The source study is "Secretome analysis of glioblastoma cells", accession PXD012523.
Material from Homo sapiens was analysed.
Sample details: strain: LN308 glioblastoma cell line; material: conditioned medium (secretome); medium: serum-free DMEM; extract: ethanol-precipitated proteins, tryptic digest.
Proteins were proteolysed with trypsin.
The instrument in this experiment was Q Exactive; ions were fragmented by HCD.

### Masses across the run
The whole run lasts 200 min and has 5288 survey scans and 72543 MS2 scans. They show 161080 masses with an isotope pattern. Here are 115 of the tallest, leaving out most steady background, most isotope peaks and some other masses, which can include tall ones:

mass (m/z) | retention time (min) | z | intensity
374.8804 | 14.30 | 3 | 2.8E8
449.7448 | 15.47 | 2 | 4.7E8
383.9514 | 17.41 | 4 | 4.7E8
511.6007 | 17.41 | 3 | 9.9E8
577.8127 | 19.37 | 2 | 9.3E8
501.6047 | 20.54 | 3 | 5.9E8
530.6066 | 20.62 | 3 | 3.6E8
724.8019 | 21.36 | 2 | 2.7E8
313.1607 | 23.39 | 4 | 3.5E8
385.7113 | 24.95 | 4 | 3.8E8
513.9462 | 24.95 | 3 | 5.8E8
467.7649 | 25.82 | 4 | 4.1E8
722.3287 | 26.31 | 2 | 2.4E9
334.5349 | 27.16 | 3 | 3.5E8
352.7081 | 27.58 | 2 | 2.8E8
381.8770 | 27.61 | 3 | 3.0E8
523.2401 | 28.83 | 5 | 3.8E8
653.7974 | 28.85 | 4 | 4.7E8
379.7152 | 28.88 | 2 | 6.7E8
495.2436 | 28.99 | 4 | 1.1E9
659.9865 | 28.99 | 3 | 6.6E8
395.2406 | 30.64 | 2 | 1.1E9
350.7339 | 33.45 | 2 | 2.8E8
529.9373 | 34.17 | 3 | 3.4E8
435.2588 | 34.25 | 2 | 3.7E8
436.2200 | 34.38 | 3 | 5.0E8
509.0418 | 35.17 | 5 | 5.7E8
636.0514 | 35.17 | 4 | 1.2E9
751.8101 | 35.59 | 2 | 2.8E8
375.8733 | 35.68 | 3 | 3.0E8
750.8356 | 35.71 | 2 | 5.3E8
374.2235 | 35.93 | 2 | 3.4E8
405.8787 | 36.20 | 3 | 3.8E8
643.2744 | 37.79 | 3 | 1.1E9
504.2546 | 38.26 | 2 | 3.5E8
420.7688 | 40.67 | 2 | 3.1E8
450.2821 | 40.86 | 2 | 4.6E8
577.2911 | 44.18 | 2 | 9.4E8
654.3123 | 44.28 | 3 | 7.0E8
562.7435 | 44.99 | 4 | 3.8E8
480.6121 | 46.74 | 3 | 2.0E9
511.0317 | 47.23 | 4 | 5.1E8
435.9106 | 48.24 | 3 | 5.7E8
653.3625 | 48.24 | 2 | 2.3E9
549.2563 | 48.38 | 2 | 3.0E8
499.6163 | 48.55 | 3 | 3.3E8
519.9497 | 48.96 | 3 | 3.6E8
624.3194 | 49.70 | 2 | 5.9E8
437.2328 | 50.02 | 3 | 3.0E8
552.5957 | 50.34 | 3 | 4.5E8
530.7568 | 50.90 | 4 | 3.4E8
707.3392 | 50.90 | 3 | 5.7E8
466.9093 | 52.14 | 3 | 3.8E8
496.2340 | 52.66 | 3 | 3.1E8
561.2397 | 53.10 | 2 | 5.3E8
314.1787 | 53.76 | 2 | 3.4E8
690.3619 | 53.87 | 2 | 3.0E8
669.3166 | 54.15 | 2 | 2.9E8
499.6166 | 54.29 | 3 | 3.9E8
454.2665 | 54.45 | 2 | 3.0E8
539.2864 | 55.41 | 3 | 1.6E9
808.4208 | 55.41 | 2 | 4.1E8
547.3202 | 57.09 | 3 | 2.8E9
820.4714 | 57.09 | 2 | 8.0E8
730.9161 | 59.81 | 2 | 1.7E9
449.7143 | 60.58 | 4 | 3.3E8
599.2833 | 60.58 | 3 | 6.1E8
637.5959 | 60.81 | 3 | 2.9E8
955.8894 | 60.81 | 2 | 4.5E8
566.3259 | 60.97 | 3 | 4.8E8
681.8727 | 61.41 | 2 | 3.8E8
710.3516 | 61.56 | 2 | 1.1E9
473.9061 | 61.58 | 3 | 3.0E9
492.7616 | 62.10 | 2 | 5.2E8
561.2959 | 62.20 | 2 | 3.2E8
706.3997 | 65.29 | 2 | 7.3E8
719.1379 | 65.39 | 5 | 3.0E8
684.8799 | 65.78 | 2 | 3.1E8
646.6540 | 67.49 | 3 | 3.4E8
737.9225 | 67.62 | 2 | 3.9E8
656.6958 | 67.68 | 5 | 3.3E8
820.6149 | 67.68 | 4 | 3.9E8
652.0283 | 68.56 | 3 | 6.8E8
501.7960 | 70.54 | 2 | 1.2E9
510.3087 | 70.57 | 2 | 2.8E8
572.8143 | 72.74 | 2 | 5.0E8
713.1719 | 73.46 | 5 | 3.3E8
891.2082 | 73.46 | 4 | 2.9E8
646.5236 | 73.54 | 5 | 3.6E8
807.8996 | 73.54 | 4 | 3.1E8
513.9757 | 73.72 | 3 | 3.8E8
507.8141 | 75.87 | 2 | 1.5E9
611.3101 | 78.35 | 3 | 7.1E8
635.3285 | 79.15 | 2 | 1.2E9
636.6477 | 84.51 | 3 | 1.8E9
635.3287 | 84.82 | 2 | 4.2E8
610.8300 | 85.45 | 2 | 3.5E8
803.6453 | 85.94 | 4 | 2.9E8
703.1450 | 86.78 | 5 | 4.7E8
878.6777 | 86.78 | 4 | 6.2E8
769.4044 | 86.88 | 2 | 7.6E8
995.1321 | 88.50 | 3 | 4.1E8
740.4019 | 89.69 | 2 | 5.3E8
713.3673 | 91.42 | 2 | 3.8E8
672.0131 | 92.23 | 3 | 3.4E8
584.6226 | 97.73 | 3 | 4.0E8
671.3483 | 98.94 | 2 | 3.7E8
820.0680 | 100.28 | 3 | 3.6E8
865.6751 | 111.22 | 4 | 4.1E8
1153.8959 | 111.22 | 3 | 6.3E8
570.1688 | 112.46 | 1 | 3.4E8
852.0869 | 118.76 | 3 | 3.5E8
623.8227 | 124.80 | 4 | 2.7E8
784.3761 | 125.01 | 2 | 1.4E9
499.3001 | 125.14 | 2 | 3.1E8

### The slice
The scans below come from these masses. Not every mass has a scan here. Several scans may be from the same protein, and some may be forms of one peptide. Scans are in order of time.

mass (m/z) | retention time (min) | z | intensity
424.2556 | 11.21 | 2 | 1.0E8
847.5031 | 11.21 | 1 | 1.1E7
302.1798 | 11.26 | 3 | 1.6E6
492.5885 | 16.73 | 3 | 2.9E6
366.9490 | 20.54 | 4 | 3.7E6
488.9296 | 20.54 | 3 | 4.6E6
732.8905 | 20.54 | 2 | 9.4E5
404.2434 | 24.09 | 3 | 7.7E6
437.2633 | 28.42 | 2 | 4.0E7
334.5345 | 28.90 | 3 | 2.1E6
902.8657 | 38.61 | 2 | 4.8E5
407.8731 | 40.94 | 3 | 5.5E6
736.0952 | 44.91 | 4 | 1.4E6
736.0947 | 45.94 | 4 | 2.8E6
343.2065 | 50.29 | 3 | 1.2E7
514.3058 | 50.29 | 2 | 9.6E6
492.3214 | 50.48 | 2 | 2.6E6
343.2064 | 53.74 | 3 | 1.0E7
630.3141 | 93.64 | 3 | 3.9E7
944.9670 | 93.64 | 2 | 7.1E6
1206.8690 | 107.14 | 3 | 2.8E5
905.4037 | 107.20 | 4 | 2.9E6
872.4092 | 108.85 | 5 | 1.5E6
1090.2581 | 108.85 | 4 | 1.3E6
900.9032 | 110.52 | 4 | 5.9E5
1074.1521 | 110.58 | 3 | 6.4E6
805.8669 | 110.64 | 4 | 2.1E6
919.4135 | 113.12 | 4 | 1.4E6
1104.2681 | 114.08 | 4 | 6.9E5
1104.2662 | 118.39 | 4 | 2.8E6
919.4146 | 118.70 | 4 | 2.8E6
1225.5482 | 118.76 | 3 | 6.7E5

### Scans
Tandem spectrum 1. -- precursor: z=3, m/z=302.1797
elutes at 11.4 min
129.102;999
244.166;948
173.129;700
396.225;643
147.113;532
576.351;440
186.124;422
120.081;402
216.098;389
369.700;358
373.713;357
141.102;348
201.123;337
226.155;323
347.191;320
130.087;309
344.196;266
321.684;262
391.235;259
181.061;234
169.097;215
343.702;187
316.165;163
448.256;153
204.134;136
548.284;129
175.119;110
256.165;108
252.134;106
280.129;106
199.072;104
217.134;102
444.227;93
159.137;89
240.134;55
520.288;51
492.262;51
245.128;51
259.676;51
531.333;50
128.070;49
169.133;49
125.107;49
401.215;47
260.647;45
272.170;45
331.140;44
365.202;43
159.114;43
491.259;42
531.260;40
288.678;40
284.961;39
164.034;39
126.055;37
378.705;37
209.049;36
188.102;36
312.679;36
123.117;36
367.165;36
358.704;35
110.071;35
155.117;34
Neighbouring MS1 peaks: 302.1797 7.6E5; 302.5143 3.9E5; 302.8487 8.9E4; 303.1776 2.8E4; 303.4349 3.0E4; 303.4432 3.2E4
Matched peaks: 147.113 -> y1+, 244.166 -> y2+, 391.235 -> y3+, 576.351 -> y4+, 288.678 -> y4++, 396.225 -> y6++, 201.123 -> b2+, 129.102 -> y1-H2O+, 130.087 -> y1-NH3+, 226.155 -> y2-H2O+, 344.196 -> y5-NH3++, 173.129 -> a2+, 188.102 -> int(SQ-CO), 216.098 -> int(SQ), 217.134 -> int(FP-CO), 245.128 -> int(FP), 401.215 -> int(SQK(cam)), 548.284 -> int(SQK(cam)F), 120.081 -> imm(F)
Matches:
* LSQK(cam)FPK - favoured
From: Albumin (ALB, P02769, Bos taurus), a common contaminant, if the peptide is right

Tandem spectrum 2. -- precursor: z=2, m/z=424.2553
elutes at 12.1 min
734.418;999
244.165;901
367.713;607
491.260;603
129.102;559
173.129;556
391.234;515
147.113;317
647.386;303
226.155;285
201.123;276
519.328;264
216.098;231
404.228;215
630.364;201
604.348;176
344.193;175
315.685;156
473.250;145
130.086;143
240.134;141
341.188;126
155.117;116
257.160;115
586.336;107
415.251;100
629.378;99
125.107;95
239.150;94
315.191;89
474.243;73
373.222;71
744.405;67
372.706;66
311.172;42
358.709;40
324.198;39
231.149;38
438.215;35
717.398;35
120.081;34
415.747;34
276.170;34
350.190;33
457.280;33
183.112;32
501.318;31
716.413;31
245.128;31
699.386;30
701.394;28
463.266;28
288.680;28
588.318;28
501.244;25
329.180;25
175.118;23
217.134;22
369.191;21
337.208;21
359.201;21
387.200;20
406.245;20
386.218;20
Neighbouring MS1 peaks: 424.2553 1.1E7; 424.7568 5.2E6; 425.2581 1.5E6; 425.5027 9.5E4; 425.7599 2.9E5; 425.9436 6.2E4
Matched peaks: 147.113 -> y1+, 244.165 -> y2+, 391.234 -> y3+, 519.328 -> y4+, 647.386 -> y5+, 324.198 -> y5++, 734.418 -> y6+, 367.713 -> y6++, 201.123 -> b2+, 329.180 -> b3+, 457.280 -> b4+, 604.348 -> b5+, 701.394 -> b6+, 129.102 -> y1-H2O+, 130.086 -> y1-NH3+, 226.155 -> y2-H2O+, 373.222 -> y3-H2O+, 501.318 -> y4-H2O+, 630.364 -> y5-NH3+, 315.685 -> y5-NH3++, 716.413 -> y6-H2O+, 717.398 -> y6-NH3+, 358.709 -> y6-H2O++, 359.201 -> y6-NH3++, 183.112 -> b2-H2O+, 311.172 -> b3-H2O+, 586.336 -> b5-H2O+, 173.129 -> a2+, 415.251 -> parent-H2O++, 216.098 -> int(SQ), 217.134 -> int(FP-CO), 245.128 -> int(FP), 257.160 -> int(QK), 276.170 -> int(KF), 344.193 -> int(SQK), 404.228 -> int(QKF), 491.260 -> int(SQKF), 120.081 -> imm(F)
Matches:
* LSQKFPK - secure
From: Albumin (ALB, P02769, Bos taurus), a common contaminant

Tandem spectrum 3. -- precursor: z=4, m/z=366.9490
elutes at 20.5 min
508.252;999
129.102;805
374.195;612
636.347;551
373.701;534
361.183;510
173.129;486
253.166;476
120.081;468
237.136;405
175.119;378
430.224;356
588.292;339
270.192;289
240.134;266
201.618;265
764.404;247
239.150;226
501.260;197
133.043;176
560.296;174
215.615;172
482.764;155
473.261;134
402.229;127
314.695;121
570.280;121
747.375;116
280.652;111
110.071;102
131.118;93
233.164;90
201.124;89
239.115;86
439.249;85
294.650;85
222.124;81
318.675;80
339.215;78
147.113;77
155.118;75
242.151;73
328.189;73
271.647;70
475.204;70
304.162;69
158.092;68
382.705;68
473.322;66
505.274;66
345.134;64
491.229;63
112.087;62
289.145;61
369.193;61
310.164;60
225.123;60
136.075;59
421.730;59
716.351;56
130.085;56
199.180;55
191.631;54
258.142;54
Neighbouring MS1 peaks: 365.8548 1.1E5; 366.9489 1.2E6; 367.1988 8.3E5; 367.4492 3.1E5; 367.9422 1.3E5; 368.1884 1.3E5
Matched peaks: 175.119 -> y1+, 304.162 -> y2+, 361.183 -> y3+, 508.252 -> y4+, 636.347 -> y5+, 318.675 -> y5++, 764.404 -> y6+, 382.705 -> y6++, 439.249 -> y7++, 482.764 -> y8++, 270.192 -> b2+, 430.224 -> b3+, 215.615 -> b3++, 501.260 -> b4+, 588.292 -> b5+, 294.650 -> b5++, 158.092 -> y1-NH3+, 491.229 -> y4-NH3+, 310.164 -> y5-NH3++, 747.375 -> y6-NH3+, 373.701 -> y6-H2O++, 374.195 -> y6-NH3++, 253.166 -> b2-NH3+, 570.280 -> b5-H2O+, 402.229 -> a3+, 560.296 -> a5+, 173.129 -> int(SI-CO), 201.124 -> int(SI), 242.151 -> int(IQ), 475.204 -> int(RC(cam)AS), 112.087 -> imm(R-NH3), 120.081 -> imm(F), 133.043 -> imm(C(cam))
Matches:
* LRC(cam)ASIQKFGER - secure
From: Albumin (ALB, P02769, Bos taurus), a common contaminant

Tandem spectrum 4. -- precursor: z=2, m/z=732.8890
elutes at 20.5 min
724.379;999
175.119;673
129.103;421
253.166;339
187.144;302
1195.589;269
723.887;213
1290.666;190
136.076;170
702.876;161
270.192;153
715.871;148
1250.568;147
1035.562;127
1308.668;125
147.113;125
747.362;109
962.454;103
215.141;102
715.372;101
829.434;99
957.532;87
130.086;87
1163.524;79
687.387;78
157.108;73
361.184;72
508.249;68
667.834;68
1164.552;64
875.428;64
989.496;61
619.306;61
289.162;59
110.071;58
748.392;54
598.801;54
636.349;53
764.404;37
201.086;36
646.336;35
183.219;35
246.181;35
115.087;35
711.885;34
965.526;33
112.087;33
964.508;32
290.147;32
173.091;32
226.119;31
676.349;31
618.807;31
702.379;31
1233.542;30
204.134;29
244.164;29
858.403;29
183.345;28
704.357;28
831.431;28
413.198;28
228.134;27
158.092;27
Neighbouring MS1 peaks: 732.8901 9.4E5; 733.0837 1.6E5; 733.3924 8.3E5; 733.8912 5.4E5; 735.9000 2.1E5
Same neutral mass as scan 3, at another charge and at about the same time. The peaks in common include that scan's b2+, y1+, y3+, y4+, y5+ and y6+.
Matched peaks: 175.119 -> y1+, 361.184 -> y3+, 508.249 -> y4+, 636.349 -> y5+, 764.404 -> y6+, 964.508 -> y8+, 1035.562 -> y9+, 1195.589 -> y10+, 676.349 -> y11++, 270.192 -> b2+, 829.434 -> b7+, 957.532 -> b8+, 1290.666 -> b11+, 157.108 -> y1-H2O+, 158.092 -> y1-NH3+, 667.834 -> y11-NH3++, 253.166 -> b2-NH3+, 413.198 -> b3-NH3+, 723.887 -> parent-H2O++, 724.379 -> parent-NH3++, 112.087 -> imm(R-NH3)
Matches:
* LRC(cam)ASIQKFGER - secure
From: Albumin (ALB, P02769, Bos taurus), a common contaminant

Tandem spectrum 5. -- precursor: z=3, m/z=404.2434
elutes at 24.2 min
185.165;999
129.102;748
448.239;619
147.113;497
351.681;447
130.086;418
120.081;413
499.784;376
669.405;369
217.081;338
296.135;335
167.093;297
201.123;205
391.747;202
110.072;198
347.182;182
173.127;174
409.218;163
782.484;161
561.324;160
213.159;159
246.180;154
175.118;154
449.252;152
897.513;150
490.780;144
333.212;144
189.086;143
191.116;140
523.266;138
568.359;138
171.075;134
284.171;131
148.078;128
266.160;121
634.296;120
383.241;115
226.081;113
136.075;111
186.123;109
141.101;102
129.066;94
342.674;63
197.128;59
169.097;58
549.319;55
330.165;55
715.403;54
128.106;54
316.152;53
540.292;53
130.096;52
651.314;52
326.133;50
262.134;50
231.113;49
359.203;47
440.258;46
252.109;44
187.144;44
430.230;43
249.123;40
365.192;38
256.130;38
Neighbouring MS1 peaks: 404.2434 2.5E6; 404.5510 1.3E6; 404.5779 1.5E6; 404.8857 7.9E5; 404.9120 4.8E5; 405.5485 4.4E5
Matched peaks: 147.113 -> y1+, 284.171 -> y2+, 383.241 -> y3+, 568.359 -> y4+, 669.405 -> y5+, 782.484 -> y6+, 391.747 -> y6++, 897.513 -> y7+, 499.784 -> y8++, 549.319 -> y9++, 213.159 -> b2+, 129.102 -> y1-H2O+, 130.086 -> y1-NH3+, 266.160 -> y2-H2O+, 440.258 -> y7-H2O++, 490.780 -> y8-H2O++, 185.165 -> a2+, 316.152 -> int(VTD), 330.165 -> int(TDL), 110.072 -> imm(H)
Matches:
* LVTDLTK(cam)VHK - favoured
From: Albumin (ALB, P02769, Bos taurus), a common contaminant, if the peptide is right

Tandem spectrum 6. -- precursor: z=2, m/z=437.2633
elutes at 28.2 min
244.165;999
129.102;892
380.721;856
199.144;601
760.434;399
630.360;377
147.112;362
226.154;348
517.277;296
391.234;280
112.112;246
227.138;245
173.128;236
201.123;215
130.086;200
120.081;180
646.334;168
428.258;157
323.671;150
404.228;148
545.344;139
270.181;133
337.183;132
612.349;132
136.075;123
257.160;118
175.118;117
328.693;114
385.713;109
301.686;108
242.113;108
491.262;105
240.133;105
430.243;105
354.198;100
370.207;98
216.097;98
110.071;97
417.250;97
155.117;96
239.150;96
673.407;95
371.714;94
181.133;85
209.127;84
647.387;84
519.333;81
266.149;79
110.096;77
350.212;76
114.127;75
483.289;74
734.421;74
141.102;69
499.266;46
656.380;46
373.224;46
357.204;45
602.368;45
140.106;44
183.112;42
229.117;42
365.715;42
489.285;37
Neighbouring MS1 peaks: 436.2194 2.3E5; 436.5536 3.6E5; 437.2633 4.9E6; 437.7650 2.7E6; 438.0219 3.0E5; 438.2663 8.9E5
Matched peaks: none made
Matches: none found

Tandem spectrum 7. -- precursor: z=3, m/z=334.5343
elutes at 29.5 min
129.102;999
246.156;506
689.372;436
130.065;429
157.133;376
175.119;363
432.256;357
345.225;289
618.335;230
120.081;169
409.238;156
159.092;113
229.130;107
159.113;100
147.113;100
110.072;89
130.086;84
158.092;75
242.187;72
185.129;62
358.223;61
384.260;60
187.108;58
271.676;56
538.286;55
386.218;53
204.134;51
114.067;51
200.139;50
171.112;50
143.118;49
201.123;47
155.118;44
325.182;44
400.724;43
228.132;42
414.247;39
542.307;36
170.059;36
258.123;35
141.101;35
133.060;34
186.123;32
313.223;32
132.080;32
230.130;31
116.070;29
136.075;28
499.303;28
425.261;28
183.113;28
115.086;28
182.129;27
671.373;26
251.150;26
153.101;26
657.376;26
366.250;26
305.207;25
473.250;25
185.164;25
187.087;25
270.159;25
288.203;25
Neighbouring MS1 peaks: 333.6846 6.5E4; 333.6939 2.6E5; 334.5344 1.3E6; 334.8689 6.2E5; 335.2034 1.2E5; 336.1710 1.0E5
Matched peaks: 175.119 -> y1+, 246.156 -> y2+, 345.225 -> y3+, 432.256 -> y4+, 618.335 -> y5+, 689.372 -> y6+, 409.238 -> y7++, 185.129 -> b2+, 313.223 -> b3+, 384.260 -> b4+, 657.376 -> b6+, 158.092 -> y1-NH3+, 229.130 -> y2-NH3+, 414.247 -> y4-H2O+, 400.724 -> y7-NH3++, 366.250 -> b4-H2O+, 157.133 -> a2+, 143.118 -> int(VA-CO), 159.113 -> int(SV-CO), 171.112 -> int(VA), 187.108 -> int(SV), 200.139 -> int(KA), 230.130 -> int(AW-CO), 242.187 -> int(LK), 258.123 -> int(AW), 386.218 -> int(KAW), 473.250 -> int(KAWS), 499.303 -> int(LKAW), 159.092 -> imm(W)
Matches:
* ALKAWSVAR - secure
From: Albumin (ALB, P02769, Bos taurus), a common contaminant

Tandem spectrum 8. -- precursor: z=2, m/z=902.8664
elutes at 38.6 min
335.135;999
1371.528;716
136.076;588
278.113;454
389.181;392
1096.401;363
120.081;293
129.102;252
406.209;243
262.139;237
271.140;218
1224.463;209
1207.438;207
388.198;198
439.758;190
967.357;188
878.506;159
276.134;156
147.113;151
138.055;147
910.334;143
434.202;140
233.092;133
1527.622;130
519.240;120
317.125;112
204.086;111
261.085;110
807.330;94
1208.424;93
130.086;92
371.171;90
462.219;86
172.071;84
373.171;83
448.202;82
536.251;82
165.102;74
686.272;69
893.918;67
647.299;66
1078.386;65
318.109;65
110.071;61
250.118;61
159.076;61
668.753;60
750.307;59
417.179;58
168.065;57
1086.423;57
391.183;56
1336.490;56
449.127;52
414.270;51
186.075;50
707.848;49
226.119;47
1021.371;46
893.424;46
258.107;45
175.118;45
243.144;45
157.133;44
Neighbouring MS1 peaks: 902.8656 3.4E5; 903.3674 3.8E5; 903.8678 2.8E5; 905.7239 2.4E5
Matched peaks: 147.113 -> y1+, 262.139 -> y2+, 448.202 -> y3+, 519.240 -> y4+, 647.299 -> y5+, 807.330 -> y6+, 967.357 -> y7+, 1096.401 -> y8+, 1224.463 -> y9+, 1371.528 -> y10+, 686.272 -> y10++, 1527.622 -> y12+, 278.113 -> b2+, 335.135 -> b3+, 434.202 -> b4+, 129.102 -> y1-H2O+, 130.086 -> y1-NH3+, 1078.386 -> y8-H2O+, 1207.438 -> y9-NH3+, 261.085 -> b2-NH3+, 317.125 -> b3-H2O+, 318.109 -> b3-NH3+, 417.179 -> b4-NH3+, 250.118 -> a2+, 406.209 -> a4+, 172.071 -> int(NG), 258.107 -> int(QE), 271.140 -> int(NGV), 276.134 -> int(FQ), 449.127 -> int(C(cam)C(cam)Q), 120.081 -> imm(F), 136.076 -> imm(Y)
Matches:
* YNGVFQEC(cam)C(cam)QAE(cam)DK - uncertain
* YNGVFQE(cam)C(cam)C(cam)QAEDK - outside chance
From: Albumin (ALB, P02769, Bos taurus), a common contaminant, if the peptide is right

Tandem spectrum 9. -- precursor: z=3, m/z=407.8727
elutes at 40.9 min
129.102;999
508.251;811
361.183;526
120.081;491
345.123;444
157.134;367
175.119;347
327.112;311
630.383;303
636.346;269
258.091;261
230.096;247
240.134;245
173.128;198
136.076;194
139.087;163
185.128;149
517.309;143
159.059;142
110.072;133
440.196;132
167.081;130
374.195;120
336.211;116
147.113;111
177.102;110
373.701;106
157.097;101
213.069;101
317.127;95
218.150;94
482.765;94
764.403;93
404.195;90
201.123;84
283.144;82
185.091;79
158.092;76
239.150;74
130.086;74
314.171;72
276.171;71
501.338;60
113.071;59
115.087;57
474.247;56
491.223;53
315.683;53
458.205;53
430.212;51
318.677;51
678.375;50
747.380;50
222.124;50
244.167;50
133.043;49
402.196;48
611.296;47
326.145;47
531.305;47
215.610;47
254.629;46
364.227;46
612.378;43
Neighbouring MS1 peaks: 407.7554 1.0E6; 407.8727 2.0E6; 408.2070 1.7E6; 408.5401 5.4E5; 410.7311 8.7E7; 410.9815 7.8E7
Matched peaks: 175.119 -> y1+, 361.183 -> y3+, 508.251 -> y4+, 254.629 -> y4++, 636.346 -> y5+, 318.677 -> y5++, 764.403 -> y6+, 482.765 -> y8++, 258.091 -> b2+, 345.123 -> b3+, 458.205 -> b4+, 158.092 -> y1-NH3+, 491.223 -> y4-NH3+, 747.380 -> y6-NH3+, 373.701 -> y6-H2O++, 374.195 -> y6-NH3++, 474.247 -> y8-NH3++, 327.112 -> b3-H2O+, 440.196 -> b4-H2O+, 159.059 -> a1+, 230.096 -> a2+, 317.127 -> a3+, 430.212 -> a4+, 402.196 -> parent-NH3+++, 173.128 -> int(SL-CO), 201.123 -> int(SL), 276.171 -> int(KF), 517.309 -> int(LQKF), 120.081 -> imm(F), 133.043 -> imm(C(cam))
Matches:
* (+26)-C(cam)ASLQKFGER - uncertain
* (+26)-C(cam)ASIQKFGER - uncertain
From: Albumin (ALB, P02769, Bos taurus), a common contaminant

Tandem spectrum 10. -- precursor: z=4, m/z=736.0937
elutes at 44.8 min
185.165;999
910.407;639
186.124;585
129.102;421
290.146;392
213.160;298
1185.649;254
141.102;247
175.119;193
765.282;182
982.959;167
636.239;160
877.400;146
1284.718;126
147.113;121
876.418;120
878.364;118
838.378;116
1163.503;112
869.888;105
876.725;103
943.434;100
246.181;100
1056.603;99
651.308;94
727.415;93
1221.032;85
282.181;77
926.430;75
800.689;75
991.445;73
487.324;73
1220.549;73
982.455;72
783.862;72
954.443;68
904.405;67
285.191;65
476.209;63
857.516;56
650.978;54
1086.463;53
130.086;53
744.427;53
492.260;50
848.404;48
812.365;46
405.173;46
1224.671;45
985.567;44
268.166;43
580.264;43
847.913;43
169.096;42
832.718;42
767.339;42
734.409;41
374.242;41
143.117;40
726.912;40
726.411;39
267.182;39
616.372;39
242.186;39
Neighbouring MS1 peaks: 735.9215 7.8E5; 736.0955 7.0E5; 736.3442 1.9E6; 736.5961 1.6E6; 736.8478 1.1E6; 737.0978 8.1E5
Matched peaks: 175.119 -> y1+, 290.146 -> y2+, 405.173 -> y3+, 476.209 -> y4+, 636.239 -> y5+, 765.282 -> y6+, 878.364 -> y7+, 991.445 -> y8+, 1163.503 -> y10+, 800.689 -> y19+++, 838.378 -> y20+++, 876.725 -> y21+++, 910.407 -> y22+++, 943.434 -> y23+++, 213.160 -> b2+, 650.978 -> b16+++, 185.165 -> a2+, 651.308 -> b16+++ 13C
Matches:
* LVTDLTKVHKEC(cam)C(cam)H(cam)GDLLEC(cam)ADDR - outside chance
* LVTDLTKVH(cam)KEC(cam)C(cam)HGDLLEC(cam)ADDR - outside chance
* LVTDLTKVHK(cam)EC(cam)C(cam)HGDLLEC(cam)ADDR - outside chance
* LVTDLTK(cam)VHKEC(cam)C(cam)HGDLLEC(cam)ADDR - outside chance
From: Albumin (ALB, P02769, Bos taurus), a common contaminant, if the peptide is right

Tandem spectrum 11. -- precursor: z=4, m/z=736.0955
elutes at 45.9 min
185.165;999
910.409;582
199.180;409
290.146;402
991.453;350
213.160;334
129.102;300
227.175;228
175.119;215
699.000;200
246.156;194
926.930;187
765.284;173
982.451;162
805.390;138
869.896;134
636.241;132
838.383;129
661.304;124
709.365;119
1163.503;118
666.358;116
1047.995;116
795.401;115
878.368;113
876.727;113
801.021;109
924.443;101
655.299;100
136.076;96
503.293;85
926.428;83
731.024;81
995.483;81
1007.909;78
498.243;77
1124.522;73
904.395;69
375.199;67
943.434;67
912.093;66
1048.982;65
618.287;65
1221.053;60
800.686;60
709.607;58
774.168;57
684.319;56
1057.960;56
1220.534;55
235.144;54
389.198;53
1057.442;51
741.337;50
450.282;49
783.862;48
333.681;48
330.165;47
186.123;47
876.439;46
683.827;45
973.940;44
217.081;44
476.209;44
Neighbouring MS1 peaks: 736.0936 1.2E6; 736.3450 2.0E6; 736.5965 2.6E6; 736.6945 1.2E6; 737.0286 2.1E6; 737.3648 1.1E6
Matched peaks: 175.119 -> y1+, 290.146 -> y2+, 476.209 -> y4+, 636.241 -> y5+, 765.284 -> y6+, 878.368 -> y7+, 991.453 -> y8+, 1163.503 -> y10+, 1007.909 -> y16++, 1057.442 -> y17++, 800.686 -> y19+++, 838.383 -> y20+++, 876.727 -> y21+++, 910.409 -> y22+++, 943.434 -> y23+++, 213.160 -> b2+, 185.165 -> a2+, 199.180 -> int(LL-CO), 217.081 -> int(TD), 227.175 -> int(LL), 330.165 -> int(TDL), 801.021 -> y19+++ 13C
Matches:
* LVTDLTK(cam)VHKEC(cam)C(cam)HGDLLEC(cam)ADDR - outside chance
* LVTDLTKVH(cam)KEC(cam)C(cam)HGDLLEC(cam)ADDR - outside chance
* LVTDLTKVHKEC(cam)C(cam)H(cam)GDLLEC(cam)ADDR - outside chance
* LVTD(cam)LTKVHKEC(cam)C(cam)HGDLLEC(cam)ADDR - outside chance
From: Albumin (ALB, P02769, Bos taurus), a common contaminant, if the peptide is right

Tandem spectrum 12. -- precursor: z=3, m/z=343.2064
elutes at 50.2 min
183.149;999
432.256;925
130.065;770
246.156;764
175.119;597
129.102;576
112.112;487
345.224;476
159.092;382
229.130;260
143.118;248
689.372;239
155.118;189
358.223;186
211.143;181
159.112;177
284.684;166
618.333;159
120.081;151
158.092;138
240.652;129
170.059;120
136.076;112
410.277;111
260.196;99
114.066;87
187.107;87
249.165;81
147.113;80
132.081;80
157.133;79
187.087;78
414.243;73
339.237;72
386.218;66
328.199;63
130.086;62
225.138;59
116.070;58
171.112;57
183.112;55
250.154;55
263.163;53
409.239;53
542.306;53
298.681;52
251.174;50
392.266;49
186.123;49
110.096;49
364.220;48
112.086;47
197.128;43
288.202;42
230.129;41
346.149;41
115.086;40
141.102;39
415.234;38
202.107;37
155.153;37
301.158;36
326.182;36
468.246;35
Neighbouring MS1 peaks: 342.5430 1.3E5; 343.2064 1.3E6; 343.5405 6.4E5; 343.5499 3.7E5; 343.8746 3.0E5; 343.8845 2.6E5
Relative to scan 7, the neutral mass is about 26.02 Da heavier. The peaks in common include that scan's y1+, y2+, y3+, y4+, y5+, y6+ and y7++. Moved by the same mass: scan 7's b2+ to 211.143, b3+ to 339.237, b4+ to 410.277.
Matched peaks: 175.119 -> y1+, 246.156 -> y2+, 345.224 -> y3+, 432.256 -> y4+, 618.333 -> y5+, 689.372 -> y6+, 409.239 -> y7++, 211.143 -> b2+, 339.237 -> b3+, 410.277 -> b4+, 298.681 -> b5++, 158.092 -> y1-NH3+, 229.130 -> y2-NH3+, 328.199 -> y3-NH3+, 414.243 -> y4-H2O+, 301.158 -> y5-NH3++, 392.266 -> b4-H2O+, 197.128 -> b4-NH3++, 183.149 -> a2+, 143.118 -> int(VA-CO), 159.112 -> int(SV-CO), 171.112 -> int(VA), 187.107 -> int(SV), 386.218 -> int(KAW), 112.086 -> imm(R-NH3), 159.092 -> imm(W)
Matches:
* (+26)-ALKAWSVAR - probable
From: Albumin (ALB, P02769, Bos taurus), a common contaminant

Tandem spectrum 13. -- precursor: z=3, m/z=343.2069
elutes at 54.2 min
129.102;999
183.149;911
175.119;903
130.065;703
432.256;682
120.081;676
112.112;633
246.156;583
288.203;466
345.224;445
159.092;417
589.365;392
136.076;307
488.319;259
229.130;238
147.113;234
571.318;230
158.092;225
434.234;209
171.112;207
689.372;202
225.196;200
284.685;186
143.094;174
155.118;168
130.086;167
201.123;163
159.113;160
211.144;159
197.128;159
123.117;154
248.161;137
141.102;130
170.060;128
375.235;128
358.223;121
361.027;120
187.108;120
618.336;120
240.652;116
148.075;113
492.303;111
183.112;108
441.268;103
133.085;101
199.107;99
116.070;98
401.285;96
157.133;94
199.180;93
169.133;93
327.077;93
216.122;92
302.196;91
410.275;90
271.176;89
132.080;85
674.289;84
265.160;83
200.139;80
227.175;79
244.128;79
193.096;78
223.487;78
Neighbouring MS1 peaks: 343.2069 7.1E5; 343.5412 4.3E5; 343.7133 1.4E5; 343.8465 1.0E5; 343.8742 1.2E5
Same precursor as scan 12, but 4 min later. Shared peaks include that scan's b2+, b4+, y1+, y2+, y3+, y4+, y5+ and y6+.
Matched peaks: 175.119 -> y1+, 246.156 -> y2+, 345.224 -> y3+, 432.256 -> y4+, 618.336 -> y5+, 689.372 -> y6+, 211.144 -> b2+, 410.275 -> b4+, 158.092 -> y1-NH3+, 229.130 -> y2-NH3+, 197.128 -> b4-NH3++, 183.149 -> a2+, 159.092 -> imm(W)
Matches:
* (+26)-ALKAWSVAR - favoured
From: Albumin (ALB, P02769, Bos taurus), a common contaminant, if the peptide is right

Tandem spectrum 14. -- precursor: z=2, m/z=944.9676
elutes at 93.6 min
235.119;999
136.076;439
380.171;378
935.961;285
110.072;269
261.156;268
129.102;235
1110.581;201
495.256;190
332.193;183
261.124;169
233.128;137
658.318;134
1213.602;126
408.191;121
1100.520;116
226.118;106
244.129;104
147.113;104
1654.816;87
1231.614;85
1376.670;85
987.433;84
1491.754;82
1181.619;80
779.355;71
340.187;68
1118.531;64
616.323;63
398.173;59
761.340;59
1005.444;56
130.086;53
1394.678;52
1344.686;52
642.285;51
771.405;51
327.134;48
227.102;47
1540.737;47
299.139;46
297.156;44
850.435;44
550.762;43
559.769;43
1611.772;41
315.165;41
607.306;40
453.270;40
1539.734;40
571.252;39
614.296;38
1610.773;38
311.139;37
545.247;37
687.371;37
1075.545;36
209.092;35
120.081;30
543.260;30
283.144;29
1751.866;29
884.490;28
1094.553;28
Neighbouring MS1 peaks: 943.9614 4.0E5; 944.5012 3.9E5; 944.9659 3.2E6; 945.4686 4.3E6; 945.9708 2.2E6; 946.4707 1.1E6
Matched peaks: 147.113 -> y1+, 261.156 -> y2+, 332.193 -> y3+, 495.256 -> y4+, 658.318 -> y5+, 771.405 -> y6+, 884.490 -> y7+, 1110.581 -> y9+, 1181.619 -> y10+, 1344.686 -> y11+, 1491.754 -> y12+, 1654.816 -> y13+, 1751.866 -> y14+, 235.119 -> b2+, 545.247 -> b4+, 779.355 -> b6+, 1005.444 -> b8+, 1118.531 -> b9+, 559.769 -> b9++, 1231.614 -> b10+, 1394.678 -> b11+, 129.102 -> y1-H2O+, 130.086 -> y1-NH3+, 244.129 -> y2-NH3+, 315.165 -> y3-NH3+, 380.171 -> b3-H2O+, 761.340 -> b6-H2O+, 987.433 -> b8-H2O+, 1100.520 -> b9-H2O+, 550.762 -> b9-H2O++, 1213.602 -> b10-H2O+, 607.306 -> b10-H2O++, 1376.670 -> b11-H2O+, 1539.734 -> b12-H2O+, 1610.773 -> b13-H2O+, 935.961 -> parent-H2O++, 209.092 -> int(PE-H2O), 227.102 -> int(PE), 233.128 -> int(PY-CO), 261.124 -> int(PY), 283.144 -> int(YF-CO), 299.139 -> int(YY-CO), 311.139 -> int(YF), 327.134 -> int(YY), 340.187 -> int(PEL), 398.173 -> int(YYA), 408.191 -> int(PYF), 453.270 -> int(PELL), 571.252 -> int(PYFY), 110.072 -> imm(H), 120.081 -> imm(F), 136.076 -> imm(Y), 1540.737 -> b12-H2O+ 13C, 1611.772 -> b13-H2O+ 13C
Matches:
* HPYFYAPELLYYANK - secure
From: Albumin (ALB, P02769, Bos taurus), a common contaminant

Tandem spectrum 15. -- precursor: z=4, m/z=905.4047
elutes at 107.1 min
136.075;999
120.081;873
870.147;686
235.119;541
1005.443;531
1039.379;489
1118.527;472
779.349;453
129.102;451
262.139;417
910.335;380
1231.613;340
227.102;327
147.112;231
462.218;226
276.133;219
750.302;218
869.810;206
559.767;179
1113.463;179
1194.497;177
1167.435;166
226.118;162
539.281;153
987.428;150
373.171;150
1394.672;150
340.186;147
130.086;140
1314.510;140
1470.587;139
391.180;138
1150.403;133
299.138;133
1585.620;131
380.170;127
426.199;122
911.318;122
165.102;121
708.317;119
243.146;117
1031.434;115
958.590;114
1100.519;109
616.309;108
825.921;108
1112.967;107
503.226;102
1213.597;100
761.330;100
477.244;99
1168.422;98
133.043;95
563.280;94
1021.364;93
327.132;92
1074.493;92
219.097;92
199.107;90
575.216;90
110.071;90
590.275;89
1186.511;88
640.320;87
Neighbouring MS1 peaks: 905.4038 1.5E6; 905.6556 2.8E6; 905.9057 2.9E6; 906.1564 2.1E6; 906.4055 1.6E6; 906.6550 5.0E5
Compared with scan 14, the neutral mass is about 1729.67 Da heavier. The peaks in common include that scan's b2+, b6+, b8+, b9+, b9++, b10+, b11+ and y1+.
Matched peaks: 147.112 -> y1+, 262.139 -> y2+, 391.180 -> y3+, 462.218 -> y4+, 590.275 -> y5+, 750.302 -> y6+, 910.335 -> y7+, 1039.379 -> y8+, 1167.435 -> y9+, 1314.510 -> y10+, 1470.587 -> y12+, 1585.620 -> y13+, 1031.434 -> y17++, 1112.967 -> y18++, 1194.497 -> y19++, 235.119 -> b2+, 708.317 -> b5+, 779.349 -> b6+, 1005.443 -> b8+, 503.226 -> b8++, 1118.527 -> b9+, 559.767 -> b9++, 1231.613 -> b10+, 616.309 -> b10++, 1394.672 -> b11+, 129.102 -> y1-H2O+, 130.086 -> y1-NH3+, 373.171 -> y3-H2O+, 1021.364 -> y8-H2O+, 1150.403 -> y9-NH3+, 575.216 -> y9-H2O++, 380.170 -> b3-H2O+, 987.428 -> b8-H2O+, 1100.519 -> b9-H2O+, 1213.597 -> b10-H2O+, 199.107 -> int(PE-CO), 227.102 -> int(PE), 243.146 -> int(NK), 276.133 -> int(FQ), 299.138 -> int(YY-CO), 327.132 -> int(YY), 340.186 -> int(PEL), 477.244 -> int(YANK), 110.071 -> imm(H), 120.081 -> imm(F), 133.043 -> imm(C(cam)), 136.075 -> imm(Y), 1113.463 -> y18++ 13C
Matches:
* HPYFYAPELLYYANKYN(deam)GVFQEC(cam)C(cam)QAEDK - probable
From: Albumin (ALB, P02769, Bos taurus), a common contaminant

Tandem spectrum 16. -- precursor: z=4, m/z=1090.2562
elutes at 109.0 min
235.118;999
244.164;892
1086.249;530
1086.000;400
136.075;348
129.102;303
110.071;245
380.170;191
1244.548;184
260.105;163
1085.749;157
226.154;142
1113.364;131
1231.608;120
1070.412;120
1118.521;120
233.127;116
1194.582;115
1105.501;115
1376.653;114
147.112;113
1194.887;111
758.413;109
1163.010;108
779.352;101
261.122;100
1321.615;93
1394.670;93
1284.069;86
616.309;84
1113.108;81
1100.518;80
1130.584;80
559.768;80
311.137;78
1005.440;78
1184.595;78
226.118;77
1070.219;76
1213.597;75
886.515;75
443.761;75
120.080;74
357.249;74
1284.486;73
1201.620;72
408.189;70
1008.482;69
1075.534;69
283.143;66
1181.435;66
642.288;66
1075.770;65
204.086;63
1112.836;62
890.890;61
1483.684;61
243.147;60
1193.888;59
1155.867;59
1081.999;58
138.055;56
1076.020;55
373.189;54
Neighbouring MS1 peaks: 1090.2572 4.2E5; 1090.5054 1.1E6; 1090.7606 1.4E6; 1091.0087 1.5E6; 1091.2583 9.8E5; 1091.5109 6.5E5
Compared with scan 15, this peptide measures about 739.41 Da heavier. Recurring here: that scan's b6+, b8+, b9+, b9++, b10+, b10++, b11+ and y1+. Moved by the same mass: scan 15's y3+ to 1130.584 (y10+ here), y4+ to 1201.620 (y11+ here).
Matched peaks: 147.112 -> y1+, 244.164 -> y2+, 357.249 -> y3+, 758.413 -> y7+, 886.515 -> y8+, 443.761 -> y8++, 1130.584 -> y10+, 1201.620 -> y11+, 1105.501 -> y19++, 1163.010 -> y20++, 1244.548 -> y21++, 1193.888 -> y30+++, 235.118 -> b2+, 779.352 -> b6+, 1005.440 -> b8+, 1118.521 -> b9+, 559.768 -> b9++, 1231.608 -> b10+, 616.309 -> b10++, 1394.670 -> b11+, 129.102 -> y1-H2O+, 226.154 -> y2-H2O+, 1184.595 -> y11-NH3+, 380.170 -> b3-H2O+, 1100.518 -> b9-H2O+, 1213.597 -> b10-H2O+, 1376.653 -> b11-H2O+, 1008.482 -> b16-H2O++, 1085.749 -> parent-H2O++++, 1086.000 -> parent-NH3++++, 233.127 -> int(PY-CO), 243.147 -> int(NK), 261.122 -> int(PY), 283.143 -> int(YF-CO), 311.137 -> int(YF), 408.189 -> int(PYF), 642.288 -> int(PYFYA), 110.071 -> imm(H), 120.080 -> imm(F), 136.075 -> imm(Y), 1086.249 -> parent-NH3++++ 13C
Matches:
* HPYFYAPELLYYANKYN(deam)GVFQEC(cam)C(cam)QAEDKGAC(cam)LLPK - probable
From: Albumin (ALB, P02769, Bos taurus), a common contaminant

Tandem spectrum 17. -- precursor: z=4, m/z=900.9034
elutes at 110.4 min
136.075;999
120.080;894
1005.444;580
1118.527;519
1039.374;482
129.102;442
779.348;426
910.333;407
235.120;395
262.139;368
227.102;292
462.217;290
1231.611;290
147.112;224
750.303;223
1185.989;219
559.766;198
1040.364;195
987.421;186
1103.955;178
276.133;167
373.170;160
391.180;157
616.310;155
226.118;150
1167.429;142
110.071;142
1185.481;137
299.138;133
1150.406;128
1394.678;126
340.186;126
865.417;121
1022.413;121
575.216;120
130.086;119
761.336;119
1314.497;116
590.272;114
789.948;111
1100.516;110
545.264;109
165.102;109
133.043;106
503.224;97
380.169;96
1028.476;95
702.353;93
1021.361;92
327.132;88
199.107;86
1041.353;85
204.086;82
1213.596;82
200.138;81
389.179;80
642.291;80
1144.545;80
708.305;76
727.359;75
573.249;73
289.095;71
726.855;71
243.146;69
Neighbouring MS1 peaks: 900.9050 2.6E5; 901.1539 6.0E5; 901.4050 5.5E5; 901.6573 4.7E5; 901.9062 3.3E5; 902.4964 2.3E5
Matched peaks: 147.112 -> y1+, 262.139 -> y2+, 391.180 -> y3+, 462.217 -> y4+, 590.272 -> y5+, 750.303 -> y6+, 910.333 -> y7+, 1039.374 -> y8+, 1167.429 -> y9+, 1314.497 -> y10+, 1022.413 -> y17++, 1103.955 -> y18++, 1185.481 -> y19++, 235.120 -> b2+, 708.305 -> b5+, 779.348 -> b6+, 1005.444 -> b8+, 503.224 -> b8++, 1118.527 -> b9+, 559.766 -> b9++, 1231.611 -> b10+, 616.310 -> b10++, 1394.678 -> b11+, 129.102 -> y1-H2O+, 130.086 -> y1-NH3+, 373.170 -> y3-H2O+, 573.249 -> y5-NH3+, 1021.361 -> y8-H2O+, 1150.406 -> y9-NH3+, 575.216 -> y9-H2O++, 380.169 -> b3-H2O+, 761.336 -> b6-H2O+, 987.421 -> b8-H2O+, 1100.516 -> b9-H2O+, 1213.596 -> b10-H2O+, 199.107 -> int(PE-CO), 227.102 -> int(PE), 243.146 -> int(NK), 276.133 -> int(FQ), 289.095 -> int(C(cam)Q), 299.138 -> int(YY-CO), 327.132 -> int(YY), 340.186 -> int(PEL), 389.179 -> int(KYN(-nh3)), 642.291 -> int(PYFYA), 110.071 -> imm(H), 120.080 -> imm(F), 133.043 -> imm(C(cam)), 136.075 -> imm(Y), 1185.989 -> y19++ 13C
Matches:
* HPYFYAPELLYYANKYN(-nh3)GVFQEC(cam)C(cam)QAEDK - outside chance
* HPYFYAPELLYYAN(-nh3)KYNGVFQEC(cam)C(cam)QAEDK - outside chance
From: Albumin (ALB, P02769, Bos taurus), a common contaminant, if the peptide is right

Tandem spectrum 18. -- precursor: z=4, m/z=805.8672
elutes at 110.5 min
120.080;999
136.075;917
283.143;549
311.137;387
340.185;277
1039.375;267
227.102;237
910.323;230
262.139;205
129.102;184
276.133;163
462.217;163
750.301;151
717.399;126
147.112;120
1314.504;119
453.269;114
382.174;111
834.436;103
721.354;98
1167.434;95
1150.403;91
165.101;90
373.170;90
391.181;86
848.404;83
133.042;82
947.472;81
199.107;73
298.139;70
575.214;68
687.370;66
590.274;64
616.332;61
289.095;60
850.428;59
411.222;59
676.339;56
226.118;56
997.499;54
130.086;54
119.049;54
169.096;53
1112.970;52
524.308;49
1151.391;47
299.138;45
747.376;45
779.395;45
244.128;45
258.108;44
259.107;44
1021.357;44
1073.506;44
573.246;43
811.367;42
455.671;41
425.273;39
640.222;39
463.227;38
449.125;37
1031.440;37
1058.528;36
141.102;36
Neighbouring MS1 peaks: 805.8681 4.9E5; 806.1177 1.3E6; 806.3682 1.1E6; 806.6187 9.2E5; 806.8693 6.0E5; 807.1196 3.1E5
Compared with scan 15, the neutral mass is about 398.15 Da lighter. The peaks in common include that scan's y2+, y3+, y4+, y5+, y6+, y8+, y9+ and y10+.
Matched peaks: 147.112 -> y1+, 262.139 -> y2+, 391.181 -> y3+, 462.217 -> y4+, 590.274 -> y5+, 750.301 -> y6+, 455.671 -> y7++, 1039.375 -> y8+, 1167.434 -> y9+, 1314.504 -> y10+, 311.137 -> b2+, 382.174 -> b3+, 721.354 -> b6+, 834.436 -> b7+, 997.499 -> b8+, 129.102 -> y1-H2O+, 130.086 -> y1-NH3+, 244.128 -> y2-H2O+, 373.170 -> y3-H2O+, 573.246 -> y5-NH3+, 1021.357 -> y8-H2O+, 1150.403 -> y9-NH3+, 575.214 -> y9-H2O++, 283.143 -> a2+, 141.102 -> int(AP-CO), 169.096 -> int(AP), 199.107 -> int(PE-CO), 227.102 -> int(PE), 258.108 -> int(QE), 276.133 -> int(FQ), 289.095 -> int(C(cam)Q), 298.139 -> int(APE), 340.185 -> int(PEL), 411.222 -> int(APEL), 449.125 -> int(C(cam)C(cam)Q), 453.269 -> int(PELL), 463.227 -> int(KYNG), 616.332 -> int(PELLY), 779.395 -> int(PELLYY), 120.080 -> imm(F), 133.042 -> imm(C(cam)), 136.075 -> imm(Y)
Matches:
* FYAPELLYYANKYNGVFQEC(cam)C(cam)QAEDK - secure
From: Albumin (ALB, P02769, Bos taurus), a common contaminant

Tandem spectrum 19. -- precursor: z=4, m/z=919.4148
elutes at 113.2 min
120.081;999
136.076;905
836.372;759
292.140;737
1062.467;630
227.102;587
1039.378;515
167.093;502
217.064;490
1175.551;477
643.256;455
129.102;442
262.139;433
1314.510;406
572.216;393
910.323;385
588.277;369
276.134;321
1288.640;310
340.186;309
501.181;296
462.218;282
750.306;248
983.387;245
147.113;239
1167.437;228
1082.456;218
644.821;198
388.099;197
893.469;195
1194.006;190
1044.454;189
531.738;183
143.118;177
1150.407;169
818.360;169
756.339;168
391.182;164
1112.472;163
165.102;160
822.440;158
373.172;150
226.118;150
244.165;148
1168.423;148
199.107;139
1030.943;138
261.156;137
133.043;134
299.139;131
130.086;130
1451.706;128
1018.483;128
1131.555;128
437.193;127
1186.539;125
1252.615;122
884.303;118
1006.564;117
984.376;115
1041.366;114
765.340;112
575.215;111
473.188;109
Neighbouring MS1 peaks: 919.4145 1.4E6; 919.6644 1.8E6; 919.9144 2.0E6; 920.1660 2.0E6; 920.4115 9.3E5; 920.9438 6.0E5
Relative to scan 15, this peptide measures about 56.04 Da heavier. Shared peaks include scan 15's y1+, y2+, y3+, y4+, y6+, y8+, y9+ and y10+.
Matched peaks: 147.113 -> y1+, 262.139 -> y2+, 391.182 -> y3+, 462.218 -> y4+, 750.306 -> y6+, 1039.378 -> y8+, 1167.437 -> y9+, 1314.510 -> y10+, 1030.943 -> y17++, 1112.472 -> y18++, 1194.006 -> y19++, 292.140 -> b2+, 765.340 -> b5+, 836.372 -> b6+, 1062.467 -> b8+, 531.738 -> b8++, 1175.551 -> b9+, 588.277 -> b9++, 1288.640 -> b10+, 644.821 -> b10++, 1451.706 -> b11+, 129.102 -> y1-H2O+, 130.086 -> y1-NH3+, 373.172 -> y3-H2O+, 1150.407 -> y9-NH3+, 575.215 -> y9-H2O++, 437.193 -> b3-H2O+, 818.360 -> b6-H2O+, 1044.454 -> b8-H2O+, 167.093 -> a1+, 199.107 -> int(PE-CO), 227.102 -> int(PE), 276.134 -> int(FQ), 340.186 -> int(PEL), 120.081 -> imm(F), 133.043 -> imm(C(cam)), 136.076 -> imm(Y)
Matches:
* H(cam)PYFYAPELLYYANKYNGVFQEC(cam)C(cam)QAEDK - favoured
From: Albumin (ALB, P02769, Bos taurus), a common contaminant, if the peptide is right

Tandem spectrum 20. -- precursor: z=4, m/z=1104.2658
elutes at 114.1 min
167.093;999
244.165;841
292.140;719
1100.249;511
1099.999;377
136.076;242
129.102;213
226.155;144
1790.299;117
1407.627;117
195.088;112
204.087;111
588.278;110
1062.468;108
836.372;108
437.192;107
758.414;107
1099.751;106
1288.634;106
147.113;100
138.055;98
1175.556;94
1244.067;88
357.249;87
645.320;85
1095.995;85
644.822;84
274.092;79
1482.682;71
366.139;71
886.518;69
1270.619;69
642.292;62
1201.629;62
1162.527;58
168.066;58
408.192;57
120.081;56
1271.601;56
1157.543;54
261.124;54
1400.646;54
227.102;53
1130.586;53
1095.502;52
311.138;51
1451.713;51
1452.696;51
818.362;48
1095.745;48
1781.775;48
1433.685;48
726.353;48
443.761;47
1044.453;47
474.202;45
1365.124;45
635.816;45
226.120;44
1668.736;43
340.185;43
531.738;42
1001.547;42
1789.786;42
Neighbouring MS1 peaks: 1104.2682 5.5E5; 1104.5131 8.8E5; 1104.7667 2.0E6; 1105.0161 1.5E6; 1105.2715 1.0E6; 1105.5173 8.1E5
Compared with scan 16, this peptide measures about 56.04 Da heavier. The peaks in common include that scan's y1+, y2+, y3+, y8+, y8++, y10+ and y11+.
Matched peaks: 147.113 -> y1+, 244.165 -> y2+, 357.249 -> y3+, 886.518 -> y8+, 443.761 -> y8++, 1001.547 -> y9+, 1130.586 -> y10+, 1201.629 -> y11+, 1162.527 -> y20++, 1244.067 -> y21++, 1365.124 -> y23++, 1400.646 -> y24++, 1271.601 -> y32+++, 292.140 -> b2+, 836.372 -> b6+, 1062.468 -> b8+, 531.738 -> b8++, 1175.556 -> b9+, 588.278 -> b9++, 1288.634 -> b10+, 644.822 -> b10++, 726.353 -> b11++, 129.102 -> y1-H2O+, 226.155 -> y2-H2O+, 437.192 -> b3-H2O+, 818.362 -> b6-H2O+, 1044.453 -> b8-H2O+, 1157.543 -> b9-H2O+, 1270.619 -> b10-H2O+, 635.816 -> b10-H2O++, 1433.685 -> b11-H2O+, 167.093 -> a1+, 1099.999 -> parent-NH3++++, 227.102 -> int(PE), 261.124 -> int(PY), 311.138 -> int(YF), 340.185 -> int(PEL), 408.192 -> int(PYF), 474.202 -> int(YFY), 642.292 -> int(PYFYA), 120.081 -> imm(F), 136.076 -> imm(Y), 645.320 -> b10++ 13C, 1100.249 -> parent-NH3++++ 13C
Matches:
* H(cam)PYFYAPELLYYANKYNGVFQEC(cam)C(cam)QAEDKGAC(cam)LLPK - probable
From: Albumin (ALB, P02769, Bos taurus), a common contaminant

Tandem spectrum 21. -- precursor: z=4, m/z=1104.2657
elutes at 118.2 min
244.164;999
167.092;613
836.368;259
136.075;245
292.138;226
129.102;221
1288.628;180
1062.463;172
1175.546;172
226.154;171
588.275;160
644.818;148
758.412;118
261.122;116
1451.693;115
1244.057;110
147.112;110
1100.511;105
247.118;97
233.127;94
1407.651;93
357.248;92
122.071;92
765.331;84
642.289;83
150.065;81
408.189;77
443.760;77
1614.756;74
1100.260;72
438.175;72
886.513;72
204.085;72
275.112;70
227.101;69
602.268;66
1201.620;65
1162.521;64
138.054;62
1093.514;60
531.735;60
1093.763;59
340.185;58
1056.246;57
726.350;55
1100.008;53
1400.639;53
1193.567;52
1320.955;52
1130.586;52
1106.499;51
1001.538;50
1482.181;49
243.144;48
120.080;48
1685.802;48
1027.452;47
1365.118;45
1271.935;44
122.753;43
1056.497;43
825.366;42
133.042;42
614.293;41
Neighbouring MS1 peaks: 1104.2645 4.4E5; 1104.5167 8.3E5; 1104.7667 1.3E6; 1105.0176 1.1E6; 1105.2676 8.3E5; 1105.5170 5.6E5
Same precursor as scan 20, but 4 min later. Recurring here: that scan's y8++, y9+, y10+, y11+, y20++, y21++, y23++ and y24++.
Matched peaks: 147.112 -> y1+, 244.164 -> y2+, 357.248 -> y3+, 758.412 -> y7+, 886.513 -> y8+, 443.760 -> y8++, 1001.538 -> y9+, 1130.586 -> y10+, 1201.620 -> y11+, 825.366 -> y14++, 1027.452 -> y17++, 1162.521 -> y20++, 1244.057 -> y21++, 1365.118 -> y23++, 1400.639 -> y24++, 1482.181 -> y25++, 1193.567 -> y30+++, 292.138 -> b2+, 602.268 -> b4+, 765.331 -> b5+, 836.368 -> b6+, 1062.463 -> b8+, 531.735 -> b8++, 1175.546 -> b9+, 588.275 -> b9++, 1288.628 -> b10+, 644.818 -> b10++, 1451.693 -> b11+, 726.350 -> b11++, 1614.756 -> b12+, 1685.802 -> b13+, 129.102 -> y1-H2O+, 226.154 -> y2-H2O+, 167.092 -> a1+, 1100.008 -> parent-NH3++++, 227.101 -> int(PE), 233.127 -> int(PY-CO), 243.144 -> int(NK), 261.122 -> int(PY), 340.185 -> int(PEL), 408.189 -> int(PYF), 642.289 -> int(PYFYA), 120.080 -> imm(F), 133.042 -> imm(C(cam)), 136.075 -> imm(Y), 1100.260 -> parent-NH3++++ 13C, 1100.511 -> parent-NH3++++ 13C2
Matches:
* H(cam)PYFYAPELLYYANKYNGVFQEC(cam)C(cam)QAEDKGAC(cam)LLPK - favoured
From: Albumin (ALB, P02769, Bos taurus), a common contaminant, if the peptide is right

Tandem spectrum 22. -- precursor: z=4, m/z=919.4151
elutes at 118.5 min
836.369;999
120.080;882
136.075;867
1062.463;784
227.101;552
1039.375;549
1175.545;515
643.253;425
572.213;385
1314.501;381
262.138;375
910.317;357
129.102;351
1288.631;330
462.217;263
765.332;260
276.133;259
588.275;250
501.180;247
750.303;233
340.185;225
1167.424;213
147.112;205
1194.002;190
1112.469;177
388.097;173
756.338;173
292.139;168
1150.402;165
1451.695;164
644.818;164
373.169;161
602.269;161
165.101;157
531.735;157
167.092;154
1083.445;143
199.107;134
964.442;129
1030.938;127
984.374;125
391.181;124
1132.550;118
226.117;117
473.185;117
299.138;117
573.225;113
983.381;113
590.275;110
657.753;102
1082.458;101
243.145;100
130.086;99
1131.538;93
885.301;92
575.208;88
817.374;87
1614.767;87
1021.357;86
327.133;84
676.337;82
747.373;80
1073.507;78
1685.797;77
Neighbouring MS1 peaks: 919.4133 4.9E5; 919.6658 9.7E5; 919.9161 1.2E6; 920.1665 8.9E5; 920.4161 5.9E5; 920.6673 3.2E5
Against scan 15, the neutral mass is about 56.04 Da heavier. Recurring here: that scan's y2+, y3+, y4+, y5+, y6+, y8+, y9+ and y10+.
Matched peaks: 147.112 -> y1+, 262.138 -> y2+, 391.181 -> y3+, 462.217 -> y4+, 590.275 -> y5+, 750.303 -> y6+, 1039.375 -> y8+, 1167.424 -> y9+, 1314.501 -> y10+, 657.753 -> y10++, 1030.938 -> y17++, 1112.469 -> y18++, 1194.002 -> y19++, 292.139 -> b2+, 602.269 -> b4+, 765.332 -> b5+, 836.369 -> b6+, 1062.463 -> b8+, 531.735 -> b8++, 1175.545 -> b9+, 588.275 -> b9++, 1288.631 -> b10+, 644.818 -> b10++, 1451.695 -> b11+, 1614.767 -> b12+, 1685.797 -> b13+, 1131.538 -> b18++, 129.102 -> y1-H2O+, 130.086 -> y1-NH3+, 373.169 -> y3-H2O+, 1021.357 -> y8-H2O+, 1150.402 -> y9-NH3+, 167.092 -> a1+, 199.107 -> int(PE-CO), 227.101 -> int(PE), 243.145 -> int(NK), 276.133 -> int(FQ), 299.138 -> int(YY-CO), 327.133 -> int(YY), 340.185 -> int(PEL), 120.080 -> imm(F), 136.075 -> imm(Y)
Matches:
* H(cam)PYFYAPELLYYANKYNGVFQEC(cam)C(cam)QAEDK - favoured
From: Albumin (ALB, P02769, Bos taurus), a common contaminant, if the peptide is right

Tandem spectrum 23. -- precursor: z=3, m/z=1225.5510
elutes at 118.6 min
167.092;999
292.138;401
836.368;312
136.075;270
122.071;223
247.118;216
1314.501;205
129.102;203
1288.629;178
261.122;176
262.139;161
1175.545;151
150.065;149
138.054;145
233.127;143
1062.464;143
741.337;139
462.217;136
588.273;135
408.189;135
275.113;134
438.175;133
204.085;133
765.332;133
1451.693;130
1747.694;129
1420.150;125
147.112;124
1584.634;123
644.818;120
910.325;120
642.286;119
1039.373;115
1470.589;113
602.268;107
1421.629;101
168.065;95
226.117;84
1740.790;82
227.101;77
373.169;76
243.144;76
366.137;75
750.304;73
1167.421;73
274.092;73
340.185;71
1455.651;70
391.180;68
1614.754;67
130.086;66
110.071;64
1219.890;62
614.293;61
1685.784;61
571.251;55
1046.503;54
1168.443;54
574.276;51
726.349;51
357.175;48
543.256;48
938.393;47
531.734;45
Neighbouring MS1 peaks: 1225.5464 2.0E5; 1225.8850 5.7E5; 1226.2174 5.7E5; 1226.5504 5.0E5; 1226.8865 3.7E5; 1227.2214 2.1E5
Against scan 15, this peptide measures about 56.04 Da heavier. Shared peaks include that scan's y1+, y2+, y3+, y4+, y6+, y8+, y10+ and y12+.
Matched peaks: 147.112 -> y1+, 262.139 -> y2+, 391.180 -> y3+, 462.217 -> y4+, 750.304 -> y6+, 1039.373 -> y8+, 1314.501 -> y10+, 1470.589 -> y12+, 1584.634 -> y13+, 1747.694 -> y14+, 938.393 -> y15++, 1455.651 -> y24++, 292.138 -> b2+, 602.268 -> b4+, 765.332 -> b5+, 836.368 -> b6+, 1062.464 -> b8+, 531.734 -> b8++, 1175.545 -> b9+, 588.273 -> b9++, 1288.629 -> b10+, 644.818 -> b10++, 1451.693 -> b11+, 726.349 -> b11++, 1614.754 -> b12+, 1685.784 -> b13+, 129.102 -> y1-H2O+, 130.086 -> y1-NH3+, 373.169 -> y3-H2O+, 167.092 -> a1+, 574.276 -> a4+, 227.101 -> int(PE), 233.127 -> int(PY-CO), 243.144 -> int(NK), 261.122 -> int(PY), 340.185 -> int(PEL), 408.189 -> int(PYF), 571.251 -> int(PYFY), 642.286 -> int(PYFYA), 110.071 -> imm(H), 136.075 -> imm(Y)
Matches:
* H(cam)PYFYAPELLYYANKYNGVFQEC(cam)C(cam)QAEDK - favoured
From: Albumin (ALB, P02769, Bos taurus), a common contaminant, if the peptide is right

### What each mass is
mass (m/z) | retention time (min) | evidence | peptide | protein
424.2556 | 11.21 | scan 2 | LSQKFPK | ALB of Bos taurus, a contaminant
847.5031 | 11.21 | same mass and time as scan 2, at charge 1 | LSQKFPK | ALB of Bos taurus, a contaminant
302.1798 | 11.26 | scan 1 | LSQK(cam)FPK (uncertain) | ALB of Bos taurus, a contaminant, if the peptide is right
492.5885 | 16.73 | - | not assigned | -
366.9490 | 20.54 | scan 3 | LRC(cam)ASIQKFGER | ALB of Bos taurus, a contaminant
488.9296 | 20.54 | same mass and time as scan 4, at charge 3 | LRC(cam)ASIQKFGER | ALB of Bos taurus, a contaminant
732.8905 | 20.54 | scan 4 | LRC(cam)ASIQKFGER | ALB of Bos taurus, a contaminant
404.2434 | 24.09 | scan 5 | LVTDLTK(cam)VHK (uncertain) | ALB of Bos taurus, a contaminant, if the peptide is right
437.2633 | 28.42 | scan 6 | not assigned | -
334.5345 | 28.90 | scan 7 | ALKAWSVAR | ALB of Bos taurus, a contaminant
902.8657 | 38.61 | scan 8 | YNGVFQEC(cam)C(cam)QAE(cam)DK (only a guess) | ALB of Bos taurus, a contaminant, if the peptide is right
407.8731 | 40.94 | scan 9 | (+26)-C(cam)ASLQKFGER (I or L uncertain) | ALB of Bos taurus, a contaminant
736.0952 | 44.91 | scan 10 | LVTDLTKVHKEC(cam)C(cam)H(cam)GDLLEC(cam)ADDR (only a guess) | ALB of Bos taurus, a contaminant, if the peptide is right
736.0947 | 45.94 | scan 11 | LVTDLTK(cam)VHKEC(cam)C(cam)HGDLLEC(cam)ADDR (only a guess) | ALB of Bos taurus, a contaminant, if the peptide is right
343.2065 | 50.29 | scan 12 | (+26)-ALKAWSVAR | ALB of Bos taurus, a contaminant
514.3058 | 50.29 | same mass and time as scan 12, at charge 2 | (+26)-ALKAWSVAR | ALB of Bos taurus, a contaminant
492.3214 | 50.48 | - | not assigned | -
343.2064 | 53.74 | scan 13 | (+26)-ALKAWSVAR (uncertain) | ALB of Bos taurus, a contaminant, if the peptide is right
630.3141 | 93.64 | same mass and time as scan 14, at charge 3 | HPYFYAPELLYYANK | ALB of Bos taurus, a contaminant
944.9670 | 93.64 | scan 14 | HPYFYAPELLYYANK | ALB of Bos taurus, a contaminant
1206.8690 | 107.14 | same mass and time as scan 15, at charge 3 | HPYFYAPELLYYANKYN(deam)GVFQEC(cam)C(cam)QAEDK | ALB of Bos taurus, a contaminant
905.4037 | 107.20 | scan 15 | HPYFYAPELLYYANKYN(deam)GVFQEC(cam)C(cam)QAEDK | ALB of Bos taurus, a contaminant
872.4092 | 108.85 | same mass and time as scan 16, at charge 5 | HPYFYAPELLYYANKYN(deam)GVFQEC(cam)C(cam)QAEDKGAC(cam)LLPK | ALB of Bos taurus, a contaminant
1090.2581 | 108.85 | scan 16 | HPYFYAPELLYYANKYN(deam)GVFQEC(cam)C(cam)QAEDKGAC(cam)LLPK | ALB of Bos taurus, a contaminant
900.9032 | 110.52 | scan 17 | HPYFYAPELLYYANKYN(-nh3)GVFQEC(cam)C(cam)QAEDK (only a guess) | ALB of Bos taurus, a contaminant, if the peptide is right
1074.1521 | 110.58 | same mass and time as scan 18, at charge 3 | FYAPELLYYANKYNGVFQEC(cam)C(cam)QAEDK | ALB of Bos taurus, a contaminant
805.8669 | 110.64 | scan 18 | FYAPELLYYANKYNGVFQEC(cam)C(cam)QAEDK | ALB of Bos taurus, a contaminant
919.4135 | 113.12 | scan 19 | H(cam)PYFYAPELLYYANKYNGVFQEC(cam)C(cam)QAEDK (uncertain) | ALB of Bos taurus, a contaminant, if the peptide is right
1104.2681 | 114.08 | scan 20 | H(cam)PYFYAPELLYYANKYNGVFQEC(cam)C(cam)QAEDKGAC(cam)LLPK | ALB of Bos taurus, a contaminant
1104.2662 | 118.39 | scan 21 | H(cam)PYFYAPELLYYANKYNGVFQEC(cam)C(cam)QAEDKGAC(cam)LLPK (uncertain) | ALB of Bos taurus, a contaminant, if the peptide is right
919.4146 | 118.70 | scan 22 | H(cam)PYFYAPELLYYANKYNGVFQEC(cam)C(cam)QAEDK (uncertain) | ALB of Bos taurus, a contaminant, if the peptide is right
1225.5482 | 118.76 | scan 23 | H(cam)PYFYAPELLYYANKYNGVFQEC(cam)C(cam)QAEDK (uncertain) | ALB of Bos taurus, a contaminant, if the peptide is right

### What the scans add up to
- Scans 2, 3, 4, 7, 9, 12, 14, 15, 16, 18 and 20: 8 peptides of Albumin (ALB, P02769, Bos taurus), a common contaminant. These scans cover residues 169-204 and 221-248 of its 607 residues. Scans 1, 5, 8, 10, 11, 13, 17, 19, 21, 22 and 23 may belong here too.